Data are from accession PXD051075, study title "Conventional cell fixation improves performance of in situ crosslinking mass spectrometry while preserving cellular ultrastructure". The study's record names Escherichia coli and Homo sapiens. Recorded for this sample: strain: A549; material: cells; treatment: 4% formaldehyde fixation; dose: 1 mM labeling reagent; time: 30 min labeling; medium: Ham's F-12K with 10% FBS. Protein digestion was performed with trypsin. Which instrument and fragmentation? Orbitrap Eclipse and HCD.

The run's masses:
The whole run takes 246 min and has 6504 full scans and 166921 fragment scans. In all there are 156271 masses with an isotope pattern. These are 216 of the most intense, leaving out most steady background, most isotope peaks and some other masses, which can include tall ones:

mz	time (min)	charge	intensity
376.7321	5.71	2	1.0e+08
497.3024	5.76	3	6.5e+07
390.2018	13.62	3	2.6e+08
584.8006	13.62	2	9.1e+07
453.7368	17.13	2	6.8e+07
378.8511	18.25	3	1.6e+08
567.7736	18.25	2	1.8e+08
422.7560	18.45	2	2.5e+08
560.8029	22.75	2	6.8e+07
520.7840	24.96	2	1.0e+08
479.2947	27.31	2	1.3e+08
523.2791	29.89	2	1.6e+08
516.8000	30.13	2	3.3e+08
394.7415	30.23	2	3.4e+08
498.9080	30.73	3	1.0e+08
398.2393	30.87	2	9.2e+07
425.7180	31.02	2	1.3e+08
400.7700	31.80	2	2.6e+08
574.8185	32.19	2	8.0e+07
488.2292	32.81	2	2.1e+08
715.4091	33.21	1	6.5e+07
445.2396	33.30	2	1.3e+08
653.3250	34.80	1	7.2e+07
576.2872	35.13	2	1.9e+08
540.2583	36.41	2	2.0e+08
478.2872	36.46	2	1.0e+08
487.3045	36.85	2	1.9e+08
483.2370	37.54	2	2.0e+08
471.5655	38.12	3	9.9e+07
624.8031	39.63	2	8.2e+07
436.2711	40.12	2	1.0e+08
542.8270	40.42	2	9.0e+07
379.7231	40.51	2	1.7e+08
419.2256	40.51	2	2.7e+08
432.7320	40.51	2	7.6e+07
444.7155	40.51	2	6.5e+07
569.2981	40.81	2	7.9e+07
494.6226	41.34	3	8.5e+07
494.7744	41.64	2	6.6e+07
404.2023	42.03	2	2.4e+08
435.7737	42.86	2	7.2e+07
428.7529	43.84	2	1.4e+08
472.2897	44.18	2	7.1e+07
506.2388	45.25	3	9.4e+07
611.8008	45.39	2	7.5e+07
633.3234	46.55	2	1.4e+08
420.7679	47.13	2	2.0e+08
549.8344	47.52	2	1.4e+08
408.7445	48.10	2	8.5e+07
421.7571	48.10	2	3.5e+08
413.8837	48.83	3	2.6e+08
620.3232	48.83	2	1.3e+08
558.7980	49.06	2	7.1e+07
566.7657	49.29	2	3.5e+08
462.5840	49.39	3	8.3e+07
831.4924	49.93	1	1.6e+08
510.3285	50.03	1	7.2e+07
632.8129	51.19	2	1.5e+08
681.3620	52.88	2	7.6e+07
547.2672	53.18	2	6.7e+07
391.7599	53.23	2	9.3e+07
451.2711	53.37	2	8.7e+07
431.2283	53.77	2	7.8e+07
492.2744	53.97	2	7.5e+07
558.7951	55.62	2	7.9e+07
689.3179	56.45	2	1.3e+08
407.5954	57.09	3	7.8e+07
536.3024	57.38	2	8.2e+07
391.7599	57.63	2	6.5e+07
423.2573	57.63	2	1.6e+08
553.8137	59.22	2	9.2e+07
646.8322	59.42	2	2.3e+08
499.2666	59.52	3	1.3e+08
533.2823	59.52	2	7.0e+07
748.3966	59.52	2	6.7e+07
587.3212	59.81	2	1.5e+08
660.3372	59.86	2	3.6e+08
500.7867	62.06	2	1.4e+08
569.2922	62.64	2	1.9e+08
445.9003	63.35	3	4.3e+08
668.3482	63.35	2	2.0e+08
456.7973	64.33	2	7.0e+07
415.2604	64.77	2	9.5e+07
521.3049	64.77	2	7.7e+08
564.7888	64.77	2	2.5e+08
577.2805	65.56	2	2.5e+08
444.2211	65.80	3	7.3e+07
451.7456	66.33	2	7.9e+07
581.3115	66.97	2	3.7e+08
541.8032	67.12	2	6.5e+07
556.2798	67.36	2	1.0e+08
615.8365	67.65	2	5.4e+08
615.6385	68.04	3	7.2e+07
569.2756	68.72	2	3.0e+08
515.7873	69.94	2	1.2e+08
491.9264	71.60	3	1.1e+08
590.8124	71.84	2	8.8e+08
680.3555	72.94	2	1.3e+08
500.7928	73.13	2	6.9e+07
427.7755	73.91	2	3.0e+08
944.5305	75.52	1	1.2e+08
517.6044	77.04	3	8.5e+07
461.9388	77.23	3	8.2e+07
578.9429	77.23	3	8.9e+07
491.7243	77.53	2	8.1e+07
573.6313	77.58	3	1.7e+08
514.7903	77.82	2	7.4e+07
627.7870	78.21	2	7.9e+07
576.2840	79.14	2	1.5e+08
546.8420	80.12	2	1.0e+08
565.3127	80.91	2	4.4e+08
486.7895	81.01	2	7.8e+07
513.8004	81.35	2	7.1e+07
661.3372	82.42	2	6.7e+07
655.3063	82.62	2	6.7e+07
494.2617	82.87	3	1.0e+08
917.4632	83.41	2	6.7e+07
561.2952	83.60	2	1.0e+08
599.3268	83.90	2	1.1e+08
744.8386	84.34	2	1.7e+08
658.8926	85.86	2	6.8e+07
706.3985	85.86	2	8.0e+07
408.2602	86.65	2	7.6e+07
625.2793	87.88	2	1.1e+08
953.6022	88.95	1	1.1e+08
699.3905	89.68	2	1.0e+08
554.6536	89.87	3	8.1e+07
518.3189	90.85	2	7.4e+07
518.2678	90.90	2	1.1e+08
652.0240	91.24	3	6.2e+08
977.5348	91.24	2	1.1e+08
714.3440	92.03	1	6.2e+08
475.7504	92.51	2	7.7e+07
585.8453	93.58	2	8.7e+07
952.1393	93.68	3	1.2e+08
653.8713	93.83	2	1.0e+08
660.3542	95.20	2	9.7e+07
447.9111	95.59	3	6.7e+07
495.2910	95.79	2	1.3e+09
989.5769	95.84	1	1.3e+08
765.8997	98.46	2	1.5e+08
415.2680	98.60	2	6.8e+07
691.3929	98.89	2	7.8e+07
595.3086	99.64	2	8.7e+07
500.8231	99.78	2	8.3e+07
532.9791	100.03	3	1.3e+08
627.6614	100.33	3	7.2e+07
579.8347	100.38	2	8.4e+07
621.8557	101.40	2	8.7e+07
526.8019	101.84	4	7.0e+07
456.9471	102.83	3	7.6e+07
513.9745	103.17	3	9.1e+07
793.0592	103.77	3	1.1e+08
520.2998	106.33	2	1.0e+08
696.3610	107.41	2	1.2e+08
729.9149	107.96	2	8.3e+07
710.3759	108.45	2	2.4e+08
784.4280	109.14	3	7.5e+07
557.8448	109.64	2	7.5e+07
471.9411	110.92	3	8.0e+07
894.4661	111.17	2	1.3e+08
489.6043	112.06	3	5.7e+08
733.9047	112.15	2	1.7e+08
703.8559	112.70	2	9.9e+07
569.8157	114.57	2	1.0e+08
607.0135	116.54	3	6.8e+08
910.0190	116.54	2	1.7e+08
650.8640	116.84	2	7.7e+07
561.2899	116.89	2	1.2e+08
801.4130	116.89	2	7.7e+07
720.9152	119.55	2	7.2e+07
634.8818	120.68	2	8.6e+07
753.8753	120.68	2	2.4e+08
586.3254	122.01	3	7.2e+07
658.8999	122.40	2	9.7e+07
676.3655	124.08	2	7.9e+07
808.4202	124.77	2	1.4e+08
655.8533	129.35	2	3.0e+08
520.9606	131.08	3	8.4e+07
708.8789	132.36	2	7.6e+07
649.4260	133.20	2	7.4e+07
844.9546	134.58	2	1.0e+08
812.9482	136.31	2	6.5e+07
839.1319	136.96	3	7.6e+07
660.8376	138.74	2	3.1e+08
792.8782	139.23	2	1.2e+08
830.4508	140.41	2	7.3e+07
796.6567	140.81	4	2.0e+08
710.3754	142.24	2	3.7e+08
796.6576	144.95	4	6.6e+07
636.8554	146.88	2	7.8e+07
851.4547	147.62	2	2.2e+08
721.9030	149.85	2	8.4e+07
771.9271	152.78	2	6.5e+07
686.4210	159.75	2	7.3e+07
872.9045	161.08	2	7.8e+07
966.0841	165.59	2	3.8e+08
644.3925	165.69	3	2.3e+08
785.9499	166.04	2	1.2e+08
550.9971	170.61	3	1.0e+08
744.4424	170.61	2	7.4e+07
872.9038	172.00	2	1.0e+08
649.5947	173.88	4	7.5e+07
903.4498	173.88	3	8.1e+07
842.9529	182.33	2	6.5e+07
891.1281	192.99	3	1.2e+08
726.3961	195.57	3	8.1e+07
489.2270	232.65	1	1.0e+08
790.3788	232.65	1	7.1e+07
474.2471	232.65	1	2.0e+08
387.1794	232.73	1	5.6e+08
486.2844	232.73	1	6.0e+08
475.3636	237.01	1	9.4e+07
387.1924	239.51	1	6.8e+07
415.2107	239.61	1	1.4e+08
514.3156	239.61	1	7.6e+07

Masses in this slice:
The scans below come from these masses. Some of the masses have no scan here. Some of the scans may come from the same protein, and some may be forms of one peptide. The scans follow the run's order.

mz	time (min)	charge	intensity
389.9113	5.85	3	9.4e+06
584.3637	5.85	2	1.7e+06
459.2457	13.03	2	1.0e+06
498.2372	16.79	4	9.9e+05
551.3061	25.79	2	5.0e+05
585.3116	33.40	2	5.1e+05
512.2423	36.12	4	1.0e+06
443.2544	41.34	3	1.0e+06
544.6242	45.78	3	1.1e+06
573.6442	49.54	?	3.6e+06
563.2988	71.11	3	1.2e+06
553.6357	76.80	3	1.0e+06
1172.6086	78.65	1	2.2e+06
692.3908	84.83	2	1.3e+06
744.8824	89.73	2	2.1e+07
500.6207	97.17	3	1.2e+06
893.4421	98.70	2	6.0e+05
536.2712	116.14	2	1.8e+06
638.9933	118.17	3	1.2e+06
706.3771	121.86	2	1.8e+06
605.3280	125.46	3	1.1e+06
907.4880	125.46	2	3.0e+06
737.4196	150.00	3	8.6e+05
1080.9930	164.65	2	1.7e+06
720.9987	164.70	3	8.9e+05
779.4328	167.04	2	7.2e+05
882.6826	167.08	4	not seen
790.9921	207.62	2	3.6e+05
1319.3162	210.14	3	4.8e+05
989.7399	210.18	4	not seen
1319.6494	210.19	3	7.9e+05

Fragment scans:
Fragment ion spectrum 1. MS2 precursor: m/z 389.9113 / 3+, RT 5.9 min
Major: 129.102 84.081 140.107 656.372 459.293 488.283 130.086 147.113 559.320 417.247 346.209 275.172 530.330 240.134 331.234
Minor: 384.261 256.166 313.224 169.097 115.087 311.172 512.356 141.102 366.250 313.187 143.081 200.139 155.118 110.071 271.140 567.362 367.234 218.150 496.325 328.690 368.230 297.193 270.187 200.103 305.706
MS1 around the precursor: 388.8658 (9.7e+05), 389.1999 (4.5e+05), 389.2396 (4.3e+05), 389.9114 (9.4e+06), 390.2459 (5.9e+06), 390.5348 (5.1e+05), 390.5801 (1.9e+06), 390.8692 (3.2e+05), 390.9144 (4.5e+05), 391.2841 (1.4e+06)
Sequence: KKVHSVSALAK
Estimated confidence: high
Protein: Ubiquitin-conjugating enzyme E2 variant 3 (UEVLD, Q8IX04)
Identified fragments: 84.08 (K-NH3 immonium); 110.07 (H immonium); 129.10 (b2 2+); 130.09 (y1-NH3); 147.11 (y1); 200.14 (y2-H2O); 218.15 (y2); 256.17 (internal-ALA); 313.22 (y3-H2O); 331.23 (y3); 384.26 (y4-H2O)

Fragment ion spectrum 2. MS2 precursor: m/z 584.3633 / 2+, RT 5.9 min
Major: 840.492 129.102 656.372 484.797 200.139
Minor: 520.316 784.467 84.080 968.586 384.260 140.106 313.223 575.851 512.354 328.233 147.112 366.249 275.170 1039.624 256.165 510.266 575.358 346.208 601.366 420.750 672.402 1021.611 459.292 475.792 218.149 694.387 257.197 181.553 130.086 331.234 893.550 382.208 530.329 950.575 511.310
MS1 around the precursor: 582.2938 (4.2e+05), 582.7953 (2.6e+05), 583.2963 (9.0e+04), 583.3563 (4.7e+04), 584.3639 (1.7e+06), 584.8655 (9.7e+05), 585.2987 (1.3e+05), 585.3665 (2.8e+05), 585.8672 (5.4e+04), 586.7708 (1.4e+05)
The same neutral mass as scan 1, at another charge and at about the same time. Recurring here: scan 1's y1, y2 and y3.
Sequence: KKVHSVSALAK
Estimated confidence: very high
Protein: Ubiquitin-conjugating enzyme E2 variant 3 (UEVLD, Q8IX04)
Identified fragments: 84.08 (K-NH3 immonium); 129.10 (y1-H2O); 130.09 (y1-NH3); 147.11 (y1); 200.14 (y2-H2O); 218.15 (y2); 257.20 (b2); 313.22 (y3-H2O); 331.23 (y3); 384.26 (y4-H2O); 475.79 (b9 2+); 511.31 (b10 2+); 520.32 (y10 2+); 575.36 (prec-H2O 2+); 575.85 (prec-NH3 2+); 950.58 (b9); 1021.61 (b10); 1039.62 (y10)

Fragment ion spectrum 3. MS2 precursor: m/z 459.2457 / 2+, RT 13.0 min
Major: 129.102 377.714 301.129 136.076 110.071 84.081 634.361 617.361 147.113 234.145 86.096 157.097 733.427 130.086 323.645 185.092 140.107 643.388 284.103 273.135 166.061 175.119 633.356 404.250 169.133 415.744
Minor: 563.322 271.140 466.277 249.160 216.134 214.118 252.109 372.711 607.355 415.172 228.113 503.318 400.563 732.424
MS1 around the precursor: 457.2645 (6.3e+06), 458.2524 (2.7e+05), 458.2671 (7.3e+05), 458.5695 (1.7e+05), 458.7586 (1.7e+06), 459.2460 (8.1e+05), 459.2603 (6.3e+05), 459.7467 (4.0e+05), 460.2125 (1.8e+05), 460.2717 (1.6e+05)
Sequence: YHNVGLSK
Estimated confidence: very high
Protein: Heterogeneous nuclear ribonucleoprotein D0 (HNRNPD, Q14103)
Identified fragments: 84.08 (K-NH3 immonium); 86.10 (L/I immonium); 110.07 (H immonium); 129.10 (y1-H2O); 130.09 (y1-NH3); 136.08 (Y immonium); 147.11 (y1); 157.10 (internal-VG); 214.12 (internal-NV); 216.13 (y2-H2O); 234.15 (y2); 252.11 (internal-HN); 271.14 (internal-NVG); 273.14 (a2); 301.13 (b2); 377.71 (y7 2+); 404.25 (y4); 415.17 (b3); 503.32 (y5); 617.36 (y6)

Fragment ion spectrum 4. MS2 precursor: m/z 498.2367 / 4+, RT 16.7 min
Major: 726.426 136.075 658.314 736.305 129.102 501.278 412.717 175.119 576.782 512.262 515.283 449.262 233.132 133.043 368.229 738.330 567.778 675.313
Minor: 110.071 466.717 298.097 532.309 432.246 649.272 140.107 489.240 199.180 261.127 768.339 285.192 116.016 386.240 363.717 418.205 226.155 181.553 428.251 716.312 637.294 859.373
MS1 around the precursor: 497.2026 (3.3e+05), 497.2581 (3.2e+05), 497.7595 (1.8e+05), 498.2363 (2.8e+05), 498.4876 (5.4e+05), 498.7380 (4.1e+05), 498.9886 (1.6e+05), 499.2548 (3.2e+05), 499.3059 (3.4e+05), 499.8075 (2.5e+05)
Sequence: KGVTEC(cam)YEC(cam)HPKPTQR
Estimated confidence: very high
Protein: SUMO-activating enzyme subunit 2 (UBA2, Q9UBT2)
Identified fragments: 110.07 (H immonium); 133.04 (C(cam) immonium); 136.08 (Y immonium); 175.12 (y1); 226.16 (internal-PK); 285.19 (b3); 298.10 (internal-C(cam)H); 363.72 (y6 2+); 368.23 (b4-H2O); 386.24 (b4); 432.25 (y7 2+); 501.28 (y4); 512.26 (y8 2+); 515.28 (b5); 567.78 (y9-H2O 2+); 576.78 (y9 2+); 658.31 (y10 2+); 675.31 (b6); 726.43 (y6); 738.33 (y11 2+)

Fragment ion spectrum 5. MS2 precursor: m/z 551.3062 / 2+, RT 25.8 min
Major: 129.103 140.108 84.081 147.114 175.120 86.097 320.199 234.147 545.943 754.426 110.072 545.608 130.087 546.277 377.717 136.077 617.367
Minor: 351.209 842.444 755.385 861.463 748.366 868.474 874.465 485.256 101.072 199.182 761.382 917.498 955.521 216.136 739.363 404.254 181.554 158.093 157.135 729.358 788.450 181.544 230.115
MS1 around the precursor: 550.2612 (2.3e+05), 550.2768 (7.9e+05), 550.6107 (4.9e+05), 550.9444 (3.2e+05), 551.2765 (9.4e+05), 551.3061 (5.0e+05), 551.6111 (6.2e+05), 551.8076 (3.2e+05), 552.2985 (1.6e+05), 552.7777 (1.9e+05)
Compared with scan 3, this peptide measures about 184.12 Da heavier. The peaks in common include scan 3's y1, y2, y4, y6 and y7 2+. Shifted by that mass: that scan's b2 to 485.26 (b3 here).
Sequence: K(prop)YHNVGLSK
Estimated confidence: high
Protein: Heterogeneous nuclear ribonucleoprotein D0 (HNRNPD, Q14103)
Identified fragments: 84.08 (K-NH3 immonium); 86.10 (L/I immonium); 110.07 (H immonium); 129.10 (y1-H2O); 130.09 (y1-NH3); 136.08 (Y immonium); 147.11 (y1); 157.14 (a1); 216.14 (y2-H2O); 234.15 (y2); 320.20 (a2); 377.72 (y7 2+); 404.25 (y4); 485.26 (b3); 617.37 (y6); 754.43 (y7); 755.39 (b6); 868.47 (b7); 917.50 (y8)

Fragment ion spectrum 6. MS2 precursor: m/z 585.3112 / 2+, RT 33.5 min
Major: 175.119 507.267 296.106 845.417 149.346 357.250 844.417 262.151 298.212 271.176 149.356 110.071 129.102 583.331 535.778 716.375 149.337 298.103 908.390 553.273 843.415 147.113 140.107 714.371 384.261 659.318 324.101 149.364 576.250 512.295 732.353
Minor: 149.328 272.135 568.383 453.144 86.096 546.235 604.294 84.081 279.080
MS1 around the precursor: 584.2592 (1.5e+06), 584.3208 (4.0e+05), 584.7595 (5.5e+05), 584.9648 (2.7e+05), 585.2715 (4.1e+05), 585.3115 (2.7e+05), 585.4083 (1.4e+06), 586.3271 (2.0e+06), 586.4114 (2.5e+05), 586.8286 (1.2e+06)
Sequence: VGPK(prop)QAEDAAK
Estimated confidence: high
Protein: SUMO-activating enzyme subunit 2 (UBA2, Q9UBT2)
Identified fragments: 84.08 (K-NH3 immonium); 129.10 (a2); 147.11 (y1); 271.18 (y3-H2O); 507.27 (y9 2+); 535.78 (y10 2+); 604.29 (y6); 732.35 (y7)

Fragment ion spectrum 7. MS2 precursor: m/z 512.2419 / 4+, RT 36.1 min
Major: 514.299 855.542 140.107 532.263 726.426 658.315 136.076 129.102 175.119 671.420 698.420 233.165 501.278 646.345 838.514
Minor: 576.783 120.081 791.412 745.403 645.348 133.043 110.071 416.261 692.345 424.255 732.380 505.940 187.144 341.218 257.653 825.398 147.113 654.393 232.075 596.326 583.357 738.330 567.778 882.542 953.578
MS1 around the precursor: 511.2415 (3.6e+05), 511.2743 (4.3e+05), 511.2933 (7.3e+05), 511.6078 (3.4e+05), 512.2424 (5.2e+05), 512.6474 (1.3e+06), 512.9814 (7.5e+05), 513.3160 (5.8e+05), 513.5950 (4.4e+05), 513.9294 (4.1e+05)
Sequence: K(prop)GVTEC(cam)YEC(cam)HPKPTQR
Estimated confidence: very low
Protein: SUMO-activating enzyme subunit 2 (UBA2, Q9UBT2), if the peptide is right
Identified fragments: 110.07 (H immonium); 133.04 (C(cam) immonium); 136.08 (Y immonium); 175.12 (y1); 341.22 (b3); 424.26 (b4-H2O); 501.28 (y4); 567.78 (y9-H2O 2+); 576.78 (y9 2+); 658.32 (y10 2+); 726.43 (y6); 738.33 (y11 2+)

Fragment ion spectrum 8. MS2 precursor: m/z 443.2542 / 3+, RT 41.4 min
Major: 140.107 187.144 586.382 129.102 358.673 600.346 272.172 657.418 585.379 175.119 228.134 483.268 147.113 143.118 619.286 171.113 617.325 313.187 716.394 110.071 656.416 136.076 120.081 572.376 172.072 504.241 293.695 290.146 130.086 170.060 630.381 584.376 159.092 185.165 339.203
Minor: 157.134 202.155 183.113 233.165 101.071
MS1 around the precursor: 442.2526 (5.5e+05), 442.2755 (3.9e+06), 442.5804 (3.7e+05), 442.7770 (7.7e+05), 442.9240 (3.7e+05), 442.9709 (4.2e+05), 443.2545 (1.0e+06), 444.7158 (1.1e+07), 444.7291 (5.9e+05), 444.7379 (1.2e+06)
Sequence: TIFLNKQPNPR
Estimated confidence: high
Protein: SUMO-activating enzyme subunit 2 (UBA2, Q9UBT2)
Identified fragments: 101.07 (Q immonium); 120.08 (F immonium); 175.12 (y1); 187.14 (a2); 272.17 (y2); 483.27 (y4)

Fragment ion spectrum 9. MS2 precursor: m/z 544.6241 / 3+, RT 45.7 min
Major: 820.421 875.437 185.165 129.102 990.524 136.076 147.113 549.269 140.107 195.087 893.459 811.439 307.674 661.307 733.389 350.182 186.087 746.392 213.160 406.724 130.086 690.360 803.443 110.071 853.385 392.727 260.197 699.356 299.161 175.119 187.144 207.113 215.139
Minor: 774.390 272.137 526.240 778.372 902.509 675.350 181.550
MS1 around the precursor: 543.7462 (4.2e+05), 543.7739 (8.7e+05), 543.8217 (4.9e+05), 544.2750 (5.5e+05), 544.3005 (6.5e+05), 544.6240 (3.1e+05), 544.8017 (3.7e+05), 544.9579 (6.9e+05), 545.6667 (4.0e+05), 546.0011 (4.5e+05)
Sequence: KYHNVGLSK(prop)C(cam)EIK
Estimated confidence: high
Protein: Heterogeneous nuclear ribonucleoprotein D0 (HNRNPD, Q14103)
Identified fragments: 110.07 (H immonium); 129.10 (y1-H2O); 130.09 (y1-NH3); 136.08 (Y immonium); 147.11 (y1); 260.20 (y2); 272.14 (b4 2+); 350.18 (b6 2+); 406.72 (b7 2+); 526.24 (b4-NH3); 549.27 (y4); 699.36 (b6); 733.39 (y5); 820.42 (y6); 990.52 (y8)

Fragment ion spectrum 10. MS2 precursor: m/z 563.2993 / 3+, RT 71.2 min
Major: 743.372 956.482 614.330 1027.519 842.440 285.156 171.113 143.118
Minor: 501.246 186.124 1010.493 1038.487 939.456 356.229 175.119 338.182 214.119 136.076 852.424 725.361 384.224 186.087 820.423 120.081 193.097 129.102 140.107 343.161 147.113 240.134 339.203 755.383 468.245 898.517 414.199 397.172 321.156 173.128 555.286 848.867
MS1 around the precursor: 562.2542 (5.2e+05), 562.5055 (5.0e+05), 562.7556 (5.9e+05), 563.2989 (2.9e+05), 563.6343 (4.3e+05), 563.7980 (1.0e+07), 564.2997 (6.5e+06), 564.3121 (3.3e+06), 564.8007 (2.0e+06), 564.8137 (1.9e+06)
Sequence: K(prop)YHNVGLSKC(cam)EIK(prop)
Estimated confidence: very low
Other possibilities: K(prop)YHNVGLSK(prop)C(cam)EIK (very low)
Protein: Heterogeneous nuclear ribonucleoprotein D0 (HNRNPD, Q14103), if the peptide is right
Identified fragments under the best match: 136.08 (Y immonium); 384.22 (internal-NVGL); 743.37 (b12 2+); 755.38 (b6); 820.42 (y6)

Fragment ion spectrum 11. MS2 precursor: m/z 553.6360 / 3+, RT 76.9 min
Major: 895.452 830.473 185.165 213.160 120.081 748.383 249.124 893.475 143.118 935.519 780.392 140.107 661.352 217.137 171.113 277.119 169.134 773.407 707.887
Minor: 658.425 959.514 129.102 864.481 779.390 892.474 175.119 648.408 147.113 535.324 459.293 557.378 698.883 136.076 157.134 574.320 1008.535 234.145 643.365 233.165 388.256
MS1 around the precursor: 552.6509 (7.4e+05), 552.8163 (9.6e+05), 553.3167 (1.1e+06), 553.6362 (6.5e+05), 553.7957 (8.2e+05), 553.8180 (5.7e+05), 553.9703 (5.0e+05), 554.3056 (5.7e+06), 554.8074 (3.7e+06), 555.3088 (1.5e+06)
Sequence: IMEK(prop)K(prop)YHNVGLSK
Estimated confidence: very low
Protein: Heterogeneous nuclear ribonucleoprotein D0 (HNRNPD, Q14103), if the peptide is right
Identified fragments: 129.10 (y1-H2O); 136.08 (Y immonium); 147.11 (y1); 217.14 (a2); 234.15 (y2); 643.37 (y10 2+); 698.88 (y11-H2O 2+); 707.89 (y11 2+); 748.38 (b12-NH3 2+); 773.41 (y12 2+)

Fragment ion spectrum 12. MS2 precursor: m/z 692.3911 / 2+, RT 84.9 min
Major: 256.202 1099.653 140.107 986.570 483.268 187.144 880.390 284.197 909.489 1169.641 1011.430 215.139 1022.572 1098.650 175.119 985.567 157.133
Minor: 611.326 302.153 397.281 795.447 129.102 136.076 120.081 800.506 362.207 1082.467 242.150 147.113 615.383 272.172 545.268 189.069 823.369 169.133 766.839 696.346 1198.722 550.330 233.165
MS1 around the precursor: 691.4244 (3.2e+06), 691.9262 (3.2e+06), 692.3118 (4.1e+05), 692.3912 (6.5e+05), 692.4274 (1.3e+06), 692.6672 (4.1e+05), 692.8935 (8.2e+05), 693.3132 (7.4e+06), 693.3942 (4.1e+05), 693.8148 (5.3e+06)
Against scan 8, the neutral mass is about 56.03 Da heavier. The peaks in common include that scan's y1, y2 and y4.
Sequence: TIFLNK(prop)QPNPR
Estimated confidence: high
Protein: SUMO-activating enzyme subunit 2 (UBA2, Q9UBT2)
Identified fragments: 120.08 (F immonium); 175.12 (y1); 187.14 (a2); 215.14 (b2); 272.17 (y2); 362.21 (b3); 483.27 (y4); 611.33 (y5); 795.45 (y6); 909.49 (y7); 1022.57 (y8); 1169.64 (y9)

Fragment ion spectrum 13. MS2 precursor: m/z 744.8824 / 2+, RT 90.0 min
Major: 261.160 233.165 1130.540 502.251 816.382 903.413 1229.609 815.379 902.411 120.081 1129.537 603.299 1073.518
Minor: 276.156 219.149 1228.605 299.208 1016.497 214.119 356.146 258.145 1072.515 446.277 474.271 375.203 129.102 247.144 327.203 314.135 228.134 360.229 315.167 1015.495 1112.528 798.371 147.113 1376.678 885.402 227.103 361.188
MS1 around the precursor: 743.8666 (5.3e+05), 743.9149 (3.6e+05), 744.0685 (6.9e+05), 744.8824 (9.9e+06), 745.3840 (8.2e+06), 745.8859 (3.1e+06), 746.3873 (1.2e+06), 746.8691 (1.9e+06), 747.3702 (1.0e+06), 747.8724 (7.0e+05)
Sequence: IFVGGLSPDTPEEK
Estimated confidence: very high
Protein: Heterogeneous nuclear ribonucleoprotein D0 (HNRNPD, Q14103)
Identified fragments: 120.08 (F immonium); 129.10 (y1-H2O); 147.11 (y1); 214.12 (internal-VGG); 219.15 (internal-FV-CO); 227.10 (internal-PE); 228.13 (internal-GGL); 233.17 (a2); 247.14 (internal-FV); 258.15 (y2-H2O); 261.16 (b2); 276.16 (y2); 314.14 (internal-PDT); 315.17 (internal-GGLS); 327.20 (internal-VGGL); 356.15 (internal-PEE); 360.23 (b3); 361.19 (internal-FVGG); 446.28 (a5); 474.27 (b5); 502.25 (y4); 603.30 (y5); 815.38 (y7); 902.41 (y8); 1015.50 (y9); 1072.52 (y10); 1129.54 (y11); 1228.61 (y12)

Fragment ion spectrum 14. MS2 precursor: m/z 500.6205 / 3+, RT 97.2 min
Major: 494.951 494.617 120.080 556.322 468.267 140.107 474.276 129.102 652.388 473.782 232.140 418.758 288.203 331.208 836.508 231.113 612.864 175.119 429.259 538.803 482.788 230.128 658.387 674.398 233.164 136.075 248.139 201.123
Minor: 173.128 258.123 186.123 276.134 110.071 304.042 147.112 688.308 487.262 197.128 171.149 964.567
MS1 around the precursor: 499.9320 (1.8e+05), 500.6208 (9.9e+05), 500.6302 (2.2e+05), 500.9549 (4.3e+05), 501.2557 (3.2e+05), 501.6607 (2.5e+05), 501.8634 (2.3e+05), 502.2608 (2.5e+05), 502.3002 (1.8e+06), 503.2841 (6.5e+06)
Sequence: QFLFQK(prop)K(prop)HVGR
Estimated confidence: high
Protein: SUMO-activating enzyme subunit 2 (UBA2, Q9UBT2)
Identified fragments: 110.07 (H immonium); 120.08 (F immonium); 175.12 (y1); 232.14 (y2); 248.14 (a2); 258.12 (b2-H2O); 276.13 (b2); 331.21 (y3); 418.76 (y6 2+); 468.27 (y4); 474.28 (y7-NH3 2+); 482.79 (y7 2+); 494.62 (prec-H2O 3+); 494.95 (prec-H2O 3+ isotope); 556.32 (y8 2+); 612.86 (y9 2+); 652.39 (y5); 836.51 (y6); 964.57 (y7)

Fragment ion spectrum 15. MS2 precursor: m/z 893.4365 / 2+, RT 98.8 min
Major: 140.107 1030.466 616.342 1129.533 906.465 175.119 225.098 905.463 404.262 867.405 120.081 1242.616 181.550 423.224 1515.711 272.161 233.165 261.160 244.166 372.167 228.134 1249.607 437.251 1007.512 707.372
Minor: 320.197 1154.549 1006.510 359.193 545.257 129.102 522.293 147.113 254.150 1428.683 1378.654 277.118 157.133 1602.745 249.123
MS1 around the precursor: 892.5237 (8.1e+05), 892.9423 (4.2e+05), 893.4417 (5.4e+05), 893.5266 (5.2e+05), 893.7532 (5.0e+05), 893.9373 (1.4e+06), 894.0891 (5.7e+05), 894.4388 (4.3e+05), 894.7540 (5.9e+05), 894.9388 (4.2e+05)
Sequence: FLFEN(deam)QTPAHVYYR
Estimated confidence: moderate
Other possibilities: FLFENQ(deam)TPAHVYYR (very low)
Protein: U2 snRNP-associated SURP motif-containing protein (U2SURP, O15042), if the peptide is right
Identified fragments under the best match: 120.08 (F immonium); 175.12 (y1); 233.17 (a2); 261.16 (b2); 905.46 (y7); 1006.51 (y8); 1007.51 (y8 isotope); 1249.61 (y10)

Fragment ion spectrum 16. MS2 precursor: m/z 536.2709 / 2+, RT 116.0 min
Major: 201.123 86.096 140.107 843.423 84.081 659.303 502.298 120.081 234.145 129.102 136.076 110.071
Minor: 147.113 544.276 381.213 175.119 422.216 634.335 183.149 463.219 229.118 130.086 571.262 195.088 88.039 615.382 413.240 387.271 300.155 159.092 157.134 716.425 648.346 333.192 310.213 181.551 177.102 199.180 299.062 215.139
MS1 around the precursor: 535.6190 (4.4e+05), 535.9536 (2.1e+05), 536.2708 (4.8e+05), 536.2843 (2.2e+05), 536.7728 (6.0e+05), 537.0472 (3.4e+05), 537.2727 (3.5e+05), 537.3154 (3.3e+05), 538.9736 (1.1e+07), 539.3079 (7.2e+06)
Sequence: DLK(prop)DYFSK
Estimated confidence: high
Protein: Heterogeneous nuclear ribonucleoprotein D0 (HNRNPD, Q14103)
Identified fragments: 84.08 (K-NH3 immonium); 86.10 (L/I immonium); 88.04 (a1); 120.08 (F immonium); 129.10 (y1-H2O); 130.09 (y1-NH3); 136.08 (Y immonium); 147.11 (y1); 201.12 (a2); 229.12 (b2); 234.15 (y2); 300.16 (internal-K(prop)D); 381.21 (y3); 413.24 (b3); 422.22 (y6 2+); 463.22 (b7 2+); 544.28 (y4); 659.30 (y5); 843.42 (y6)

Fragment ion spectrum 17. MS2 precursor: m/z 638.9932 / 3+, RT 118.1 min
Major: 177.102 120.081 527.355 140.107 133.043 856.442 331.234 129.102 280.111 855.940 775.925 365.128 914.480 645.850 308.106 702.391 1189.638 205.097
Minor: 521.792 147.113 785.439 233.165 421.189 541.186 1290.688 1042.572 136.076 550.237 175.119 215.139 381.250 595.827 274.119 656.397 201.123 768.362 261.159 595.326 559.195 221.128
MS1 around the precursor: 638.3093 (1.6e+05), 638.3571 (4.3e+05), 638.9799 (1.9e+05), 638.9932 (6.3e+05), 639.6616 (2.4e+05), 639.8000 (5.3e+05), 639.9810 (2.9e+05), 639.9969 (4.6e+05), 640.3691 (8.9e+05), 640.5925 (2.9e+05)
Sequence: GFC(cam)FITFKEEEPVK(prop)K
Estimated confidence: high
Protein: Heterogeneous nuclear ribonucleoprotein D0 (HNRNPD, Q14103)
Identified fragments: 120.08 (F immonium); 129.10 (y1-H2O); 133.04 (C(cam) immonium); 147.11 (y1); 177.10 (a2); 205.10 (b2); 215.14 (internal-IT); 233.17 (internal-FI-CO); 261.16 (internal-FI); 280.11 (internal-FC(cam)-CO); 308.11 (internal-FC(cam)); 331.23 (y2); 365.13 (b3); 381.25 (internal-PVK(prop)); 421.19 (internal-C(cam)FI); 521.79 (y8 2+); 527.36 (y4); 595.33 (y9 2+); 595.83 (y9 2+ isotope); 645.85 (y10 2+); 656.40 (y5); 702.39 (y11 2+); 775.93 (y12 2+); 785.44 (y6); 855.94 (y13 2+); 856.44 (y13 2+ isotope); 914.48 (y7); 1042.57 (y8); 1189.64 (y9); 1290.69 (y10)

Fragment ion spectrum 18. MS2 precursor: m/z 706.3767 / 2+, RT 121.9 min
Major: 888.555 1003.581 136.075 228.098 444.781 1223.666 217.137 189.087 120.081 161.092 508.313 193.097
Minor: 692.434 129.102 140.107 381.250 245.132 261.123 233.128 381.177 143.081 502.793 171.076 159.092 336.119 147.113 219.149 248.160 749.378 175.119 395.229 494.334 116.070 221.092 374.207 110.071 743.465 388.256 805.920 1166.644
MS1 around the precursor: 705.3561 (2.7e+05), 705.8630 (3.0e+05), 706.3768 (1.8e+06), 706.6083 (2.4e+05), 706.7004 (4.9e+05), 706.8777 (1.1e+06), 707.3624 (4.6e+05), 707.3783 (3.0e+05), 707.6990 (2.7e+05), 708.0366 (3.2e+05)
Sequence: STGYDPVK(prop)LFTK
Estimated confidence: high
Protein: SUMO-activating enzyme subunit 2 (UBA2, Q9UBT2)
Identified fragments: 120.08 (F immonium); 129.10 (y1-H2O); 136.08 (Y immonium); 147.11 (y1); 161.09 (a2); 171.08 (b2-H2O); 189.09 (b2); 193.10 (internal-GY-CO); 221.09 (internal-GY); 228.10 (b3-H2O); 248.16 (y2); 336.12 (internal-GYD); 381.25 (internal-PVK(prop)); 395.23 (y3); 444.78 (y7 2+); 494.33 (internal-PVK(prop)L); 508.31 (y4); 692.43 (y5); 888.56 (y7); 1003.58 (y8); 1166.64 (y9); 1223.67 (y10)

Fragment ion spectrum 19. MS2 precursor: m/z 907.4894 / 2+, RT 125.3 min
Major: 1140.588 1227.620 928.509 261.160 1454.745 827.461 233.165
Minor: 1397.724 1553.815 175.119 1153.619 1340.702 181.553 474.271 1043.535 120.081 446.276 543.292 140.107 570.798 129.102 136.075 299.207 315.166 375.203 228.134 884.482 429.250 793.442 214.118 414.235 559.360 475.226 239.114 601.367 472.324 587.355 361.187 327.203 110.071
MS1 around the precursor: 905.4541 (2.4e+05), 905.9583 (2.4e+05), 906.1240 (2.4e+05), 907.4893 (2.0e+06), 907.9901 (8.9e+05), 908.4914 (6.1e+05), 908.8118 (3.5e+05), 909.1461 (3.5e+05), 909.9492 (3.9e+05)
Against scan 13, this peptide measures about 325.21 Da heavier. The peaks in common include that scan's b2 and b5. Moved by the same mass: that scan's y1 to 472.32 (y3 here), y2 to 601.37 (y4 here), y4 to 827.46 (y6 here), y5 to 928.51 (y7 here), y7 to 1140.59 (y9 here).
Sequence: IFVGGLSPDTPEEK(prop)IR
Estimated confidence: high
Protein: Heterogeneous nuclear ribonucleoprotein D0 (HNRNPD, Q14103)
Identified fragments: 120.08 (F immonium); 175.12 (y1); 214.12 (internal-VGG); 228.13 (internal-GGL); 233.17 (a2); 261.16 (b2); 315.17 (internal-GGLS); 327.20 (internal-VGGL); 361.19 (internal-FVGG); 446.28 (a5); 472.32 (y3); 474.27 (b5); 559.36 (a6); 570.80 (y9 2+); 587.36 (b6); 601.37 (y4); 827.46 (y6); 928.51 (y7); 1043.54 (y8); 1140.59 (y9); 1227.62 (y10); 1340.70 (y11); 1397.72 (y12); 1454.75 (y13); 1553.82 (y14)

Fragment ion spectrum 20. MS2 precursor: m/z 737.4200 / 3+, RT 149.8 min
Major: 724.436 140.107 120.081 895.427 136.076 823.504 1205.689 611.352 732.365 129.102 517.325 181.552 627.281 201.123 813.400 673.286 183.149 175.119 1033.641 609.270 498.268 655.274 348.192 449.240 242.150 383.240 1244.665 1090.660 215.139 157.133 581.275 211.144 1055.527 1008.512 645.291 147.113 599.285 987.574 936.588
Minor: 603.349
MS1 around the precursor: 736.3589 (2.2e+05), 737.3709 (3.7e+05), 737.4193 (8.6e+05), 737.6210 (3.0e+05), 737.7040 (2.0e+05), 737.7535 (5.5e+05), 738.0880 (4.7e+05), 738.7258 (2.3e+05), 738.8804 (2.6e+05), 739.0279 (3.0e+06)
Sequence: LTYK(cam)TVSGVNGPLVILDHVK
Estimated confidence: low
Protein: V-type proton ATPase subunit B, brain isoform (ATP6V1B2, P21281), if the peptide is right
Identified fragments: 129.10 (y1-H2O); 136.08 (Y immonium); 147.11 (y1); 215.14 (b2); 383.24 (y3); 498.27 (y4); 517.33 (y9 2+); 611.35 (y5); 724.44 (y6); 823.50 (y7); 936.59 (y8); 1033.64 (y9); 1090.66 (y10)

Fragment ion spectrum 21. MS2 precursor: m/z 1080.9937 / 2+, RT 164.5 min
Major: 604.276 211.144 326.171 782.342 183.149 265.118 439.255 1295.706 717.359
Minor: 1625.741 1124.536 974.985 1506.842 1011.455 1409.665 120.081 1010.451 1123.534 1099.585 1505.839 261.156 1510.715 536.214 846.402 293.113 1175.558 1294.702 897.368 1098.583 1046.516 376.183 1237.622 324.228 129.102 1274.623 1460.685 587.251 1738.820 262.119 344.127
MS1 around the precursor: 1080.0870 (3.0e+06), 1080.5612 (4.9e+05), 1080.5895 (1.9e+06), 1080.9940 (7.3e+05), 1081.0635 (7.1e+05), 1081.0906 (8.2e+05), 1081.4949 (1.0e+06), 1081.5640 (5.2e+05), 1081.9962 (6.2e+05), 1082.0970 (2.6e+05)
Sequence: EYFGGFGEVESIELPMDNK
Estimated confidence: very high
Protein: Heterogeneous nuclear ribonucleoprotein D0 (HNRNPD, Q14103)
Identified fragments: 120.08 (F immonium); 129.10 (y1-H2O); 261.16 (y2); 262.12 (internal-FGG); 265.12 (a2); 293.11 (b2); 344.13 (internal-PMD); 376.18 (y3); 536.21 (b5-H2O); 587.25 (y5-NH3); 604.28 (y5); 717.36 (y6); 846.40 (y7); 1046.52 (y9); 1175.56 (y10); 1274.62 (y11); 1460.69 (y13)
Likely co-fragmented peptide: LVPLLDTGDIIIDGGNSEYR, charge 2, m/z 1080.56; its peaks: 782.34 (y7); 897.37 (y8); 1010.45 (y9); 1123.53 (y10)

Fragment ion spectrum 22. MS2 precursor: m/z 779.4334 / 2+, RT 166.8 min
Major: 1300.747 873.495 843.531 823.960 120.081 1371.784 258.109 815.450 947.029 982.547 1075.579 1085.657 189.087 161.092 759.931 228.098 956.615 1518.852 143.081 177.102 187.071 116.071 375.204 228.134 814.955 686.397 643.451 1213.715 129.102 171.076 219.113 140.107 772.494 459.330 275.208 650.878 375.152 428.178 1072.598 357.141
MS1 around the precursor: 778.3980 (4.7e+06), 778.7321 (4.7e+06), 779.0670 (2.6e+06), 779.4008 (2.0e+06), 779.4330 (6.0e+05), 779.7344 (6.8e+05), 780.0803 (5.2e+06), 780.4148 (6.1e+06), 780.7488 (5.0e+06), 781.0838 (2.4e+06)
Sequence: no reliable match

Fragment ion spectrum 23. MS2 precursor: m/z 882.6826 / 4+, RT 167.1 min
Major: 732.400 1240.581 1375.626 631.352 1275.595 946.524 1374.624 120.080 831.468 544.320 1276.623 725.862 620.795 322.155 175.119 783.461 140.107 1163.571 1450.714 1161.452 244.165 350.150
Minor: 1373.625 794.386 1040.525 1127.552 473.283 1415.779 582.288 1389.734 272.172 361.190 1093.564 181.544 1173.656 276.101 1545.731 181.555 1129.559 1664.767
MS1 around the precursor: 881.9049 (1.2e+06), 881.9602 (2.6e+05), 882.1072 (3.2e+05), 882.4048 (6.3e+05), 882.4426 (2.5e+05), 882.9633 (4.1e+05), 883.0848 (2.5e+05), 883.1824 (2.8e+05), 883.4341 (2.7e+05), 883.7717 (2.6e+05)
Sequence: VHLAEK(prop)GDGAELIWDKDDPSAMDFVTSAANLR
Estimated confidence: very low
Protein: SUMO-activating enzyme subunit 2 (UBA2, Q9UBT2), if the peptide is right
Identified fragments: 120.08 (F immonium); 175.12 (y1); 473.28 (y4); 544.32 (y5); 582.29 (b11 2+); 631.35 (y6); 732.40 (y7); 831.47 (y8); 1093.56 (y10); 1163.57 (b11); 1275.60 (b23 2+); 1389.73 (b13); 1545.73 (y28-NH3 2+)

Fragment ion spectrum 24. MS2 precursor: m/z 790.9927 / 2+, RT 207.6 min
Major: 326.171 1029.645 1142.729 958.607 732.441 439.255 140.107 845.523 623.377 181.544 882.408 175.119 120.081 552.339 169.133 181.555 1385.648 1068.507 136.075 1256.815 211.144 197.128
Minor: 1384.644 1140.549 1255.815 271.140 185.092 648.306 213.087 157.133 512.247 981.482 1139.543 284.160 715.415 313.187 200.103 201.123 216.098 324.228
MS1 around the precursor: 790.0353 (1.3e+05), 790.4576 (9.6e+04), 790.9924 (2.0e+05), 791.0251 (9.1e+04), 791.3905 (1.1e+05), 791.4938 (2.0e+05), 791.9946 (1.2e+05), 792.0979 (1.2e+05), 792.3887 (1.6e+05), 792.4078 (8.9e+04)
Sequence: DPLLLAIIPK(prop)YLR
Estimated confidence: high
Protein: Exportin-5 (XPO5, Q9HAV4)
Identified fragments: 136.08 (Y immonium); 175.12 (y1); 185.09 (a2); 211.14 (internal-PL); 213.09 (b2); 324.23 (internal-PLL); 326.17 (b3); 439.26 (b4); 552.34 (b5); 623.38 (b6); 715.42 (y5-NH3); 732.44 (y5); 845.52 (y6); 958.61 (y7); 1029.65 (y8); 1142.73 (y9); 1255.82 (y10); 1256.82 (y10 isotope)

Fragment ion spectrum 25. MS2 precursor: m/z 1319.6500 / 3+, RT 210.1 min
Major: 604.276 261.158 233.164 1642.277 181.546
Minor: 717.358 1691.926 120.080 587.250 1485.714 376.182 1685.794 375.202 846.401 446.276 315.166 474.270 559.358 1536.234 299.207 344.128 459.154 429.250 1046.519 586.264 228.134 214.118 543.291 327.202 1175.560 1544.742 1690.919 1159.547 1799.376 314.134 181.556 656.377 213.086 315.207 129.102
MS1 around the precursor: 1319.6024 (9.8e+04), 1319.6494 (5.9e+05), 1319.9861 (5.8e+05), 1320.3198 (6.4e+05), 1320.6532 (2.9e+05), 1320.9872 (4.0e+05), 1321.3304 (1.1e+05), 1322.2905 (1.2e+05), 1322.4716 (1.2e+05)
Sequence: IFVGGLSPDTPEEK(cam)IREYFGGFGEVESIELPMDNK
Estimated confidence: very low
Protein: Heterogeneous nuclear ribonucleoprotein D0 (HNRNPD, Q14103), if the peptide is right
Identified fragments: 120.08 (F immonium); 129.10 (y1-H2O); 213.09 (internal-PD); 214.12 (internal-VGG); 228.13 (internal-GGL); 233.16 (a2); 261.16 (b2); 299.21 (internal-K(cam)I); 314.13 (internal-PDT); 315.17 (internal-EK(cam)); 327.20 (internal-VGGL); 344.13 (internal-PMD); 376.18 (y3); 446.28 (a5); 474.27 (b5); 586.26 (y5-H2O); 587.25 (y5-NH3); 604.28 (y5); 656.38 (b7-H2O); 717.36 (y6); 846.40 (y7); 1046.52 (y9); 1175.56 (y10); 1485.71 (y25 2+); 1536.23 (y26 2+); 1642.28 (y28 2+); 1685.79 (y29 2+)

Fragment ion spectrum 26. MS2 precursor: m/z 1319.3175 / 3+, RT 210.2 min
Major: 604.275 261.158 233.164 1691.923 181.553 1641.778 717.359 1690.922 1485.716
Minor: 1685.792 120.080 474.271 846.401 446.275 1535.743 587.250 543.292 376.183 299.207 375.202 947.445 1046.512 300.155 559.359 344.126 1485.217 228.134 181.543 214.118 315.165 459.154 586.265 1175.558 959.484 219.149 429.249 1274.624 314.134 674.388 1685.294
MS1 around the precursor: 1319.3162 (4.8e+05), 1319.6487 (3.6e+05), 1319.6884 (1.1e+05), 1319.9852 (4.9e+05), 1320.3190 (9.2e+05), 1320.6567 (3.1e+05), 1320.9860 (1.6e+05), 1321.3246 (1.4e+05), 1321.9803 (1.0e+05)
Sequence: IFVGGLSPDTPEEK(prop)IREYFGGFGEVESIELPMDNK
Estimated confidence: very low
Protein: Heterogeneous nuclear ribonucleoprotein D0 (HNRNPD, Q14103), if the peptide is right
Identified fragments: 120.08 (F immonium); 214.12 (internal-VGG); 228.13 (internal-GGL); 233.16 (a2); 261.16 (b2); 314.13 (internal-PDT); 315.17 (internal-GGLS); 344.13 (internal-PMD); 376.18 (y3); 446.28 (a5); 474.27 (b5); 586.27 (y5-H2O); 587.25 (y5-NH3); 604.28 (y5); 674.39 (b7); 717.36 (y6); 846.40 (y7); 959.48 (y8); 1046.51 (y9); 1175.56 (y10); 1274.62 (y11); 1485.22 (y25 2+); 1485.72 (y25 2+ isotope); 1535.74 (y26 2+); 1641.78 (y28 2+); 1685.29 (y29 2+); 1685.79 (y29 2+ isotope)

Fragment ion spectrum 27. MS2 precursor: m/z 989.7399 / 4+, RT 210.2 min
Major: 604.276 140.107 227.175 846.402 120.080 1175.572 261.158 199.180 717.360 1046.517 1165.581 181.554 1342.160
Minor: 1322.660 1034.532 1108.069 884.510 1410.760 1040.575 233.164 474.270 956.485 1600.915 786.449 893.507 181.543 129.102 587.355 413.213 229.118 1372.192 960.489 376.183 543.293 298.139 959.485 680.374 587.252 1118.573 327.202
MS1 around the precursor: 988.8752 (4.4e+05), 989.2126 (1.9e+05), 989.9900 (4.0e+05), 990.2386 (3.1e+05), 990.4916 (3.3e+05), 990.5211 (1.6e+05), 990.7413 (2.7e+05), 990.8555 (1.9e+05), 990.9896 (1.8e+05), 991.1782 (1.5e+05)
Sequence: IFVGGLSPDTPEEK(prop)IREYFGGFGEVESIELPMDNK
Estimated confidence: very low
Protein: Heterogeneous nuclear ribonucleoprotein D0 (HNRNPD, Q14103), if the peptide is right
Identified fragments: 120.08 (F immonium); 129.10 (y1-H2O); 229.12 (internal-EV); 233.16 (a2); 261.16 (b2); 327.20 (internal-VGGL); 376.18 (y3); 474.27 (b5); 587.25 (y5-NH3); 587.36 (b6); 604.28 (y5); 717.36 (y6); 846.40 (y7); 959.49 (y8); 960.49 (y8 isotope); 1046.52 (y9); 1175.57 (y10)

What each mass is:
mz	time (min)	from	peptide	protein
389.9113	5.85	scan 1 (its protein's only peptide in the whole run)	KKVHSVSALAK	UEVLD (rests on one peptide)
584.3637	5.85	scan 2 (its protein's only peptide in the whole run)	KKVHSVSALAK	UEVLD (rests on one peptide)
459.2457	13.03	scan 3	YHNVGLSK	HNRNPD
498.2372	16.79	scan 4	KGVTEC(cam)YEC(cam)HPKPTQR	UBA2
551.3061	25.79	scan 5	K(prop)YHNVGLSK	HNRNPD
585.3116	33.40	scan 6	VGPK(prop)QAEDAAK	UBA2
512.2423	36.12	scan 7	K(prop)GVTEC(cam)YEC(cam)HPKPTQR (only a guess)	UBA2, if the peptide is right
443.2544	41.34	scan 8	TIFLNKQPNPR	UBA2
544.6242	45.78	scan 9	KYHNVGLSK(prop)C(cam)EIK	HNRNPD
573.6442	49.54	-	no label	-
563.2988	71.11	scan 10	K(prop)YHNVGLSKC(cam)EIK(prop) (only a guess)	HNRNPD, if the peptide is right
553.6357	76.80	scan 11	IMEK(prop)K(prop)YHNVGLSK (only a guess)	HNRNPD, if the peptide is right
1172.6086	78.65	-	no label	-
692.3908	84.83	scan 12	TIFLNK(prop)QPNPR	UBA2
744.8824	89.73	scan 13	IFVGGLSPDTPEEK	HNRNPD
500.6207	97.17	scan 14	QFLFQK(prop)K(prop)HVGR	UBA2
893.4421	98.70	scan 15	FLFEN(deam)QTPAHVYYR (uncertain)	U2SURP, if the peptide is right
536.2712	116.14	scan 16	DLK(prop)DYFSK	HNRNPD
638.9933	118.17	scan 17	GFC(cam)FITFKEEEPVK(prop)K	HNRNPD
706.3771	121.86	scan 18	STGYDPVK(prop)LFTK	UBA2
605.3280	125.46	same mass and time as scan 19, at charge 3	IFVGGLSPDTPEEK(prop)IR	HNRNPD
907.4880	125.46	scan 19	IFVGGLSPDTPEEK(prop)IR	HNRNPD
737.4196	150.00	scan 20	LTYK(cam)TVSGVNGPLVILDHVK (only a guess)	ATP6V1B2, if the peptide is right
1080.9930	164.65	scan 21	EYFGGFGEVESIELPMDNK	HNRNPD
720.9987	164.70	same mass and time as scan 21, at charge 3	EYFGGFGEVESIELPMDNK	HNRNPD
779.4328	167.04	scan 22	no label	-
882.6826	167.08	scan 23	VHLAEK(prop)GDGAELIWDKDDPSAMDFVTSAANLR (only a guess)	UBA2, if the peptide is right
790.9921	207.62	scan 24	DPLLLAIIPK(prop)YLR	XPO5
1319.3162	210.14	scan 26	IFVGGLSPDTPEEK(prop)IREYFGGFGEVESIELPMDNK (only a guess)	HNRNPD, if the peptide is right
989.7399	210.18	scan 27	IFVGGLSPDTPEEK(prop)IREYFGGFGEVESIELPMDNK (only a guess)	HNRNPD, if the peptide is right
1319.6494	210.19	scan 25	IFVGGLSPDTPEEK(cam)IREYFGGFGEVESIELPMDNK (only a guess)	HNRNPD, if the peptide is right

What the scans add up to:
- Scans 3, 5, 9, 13, 16, 17, 19 and 21: 8 peptides of Heterogeneous nuclear ribonucleoprotein D0 (HNRNPD, Q14103). These scans cover residues 112-119, 184-218, 224-238 and 243-255 of its 355 residues. Scans 10, 11, 25, 26 and 27 may belong here too.
- Scans 4, 6, 8, 12, 14 and 18: 5 peptides of SUMO-activating enzyme subunit 2 (UBA2, Q9UBT2). These scans cover residues 60-70, 153-168, 246-257, 415-425 and 554-564 of its 640 residues. Scans 7 and 23 may belong here too.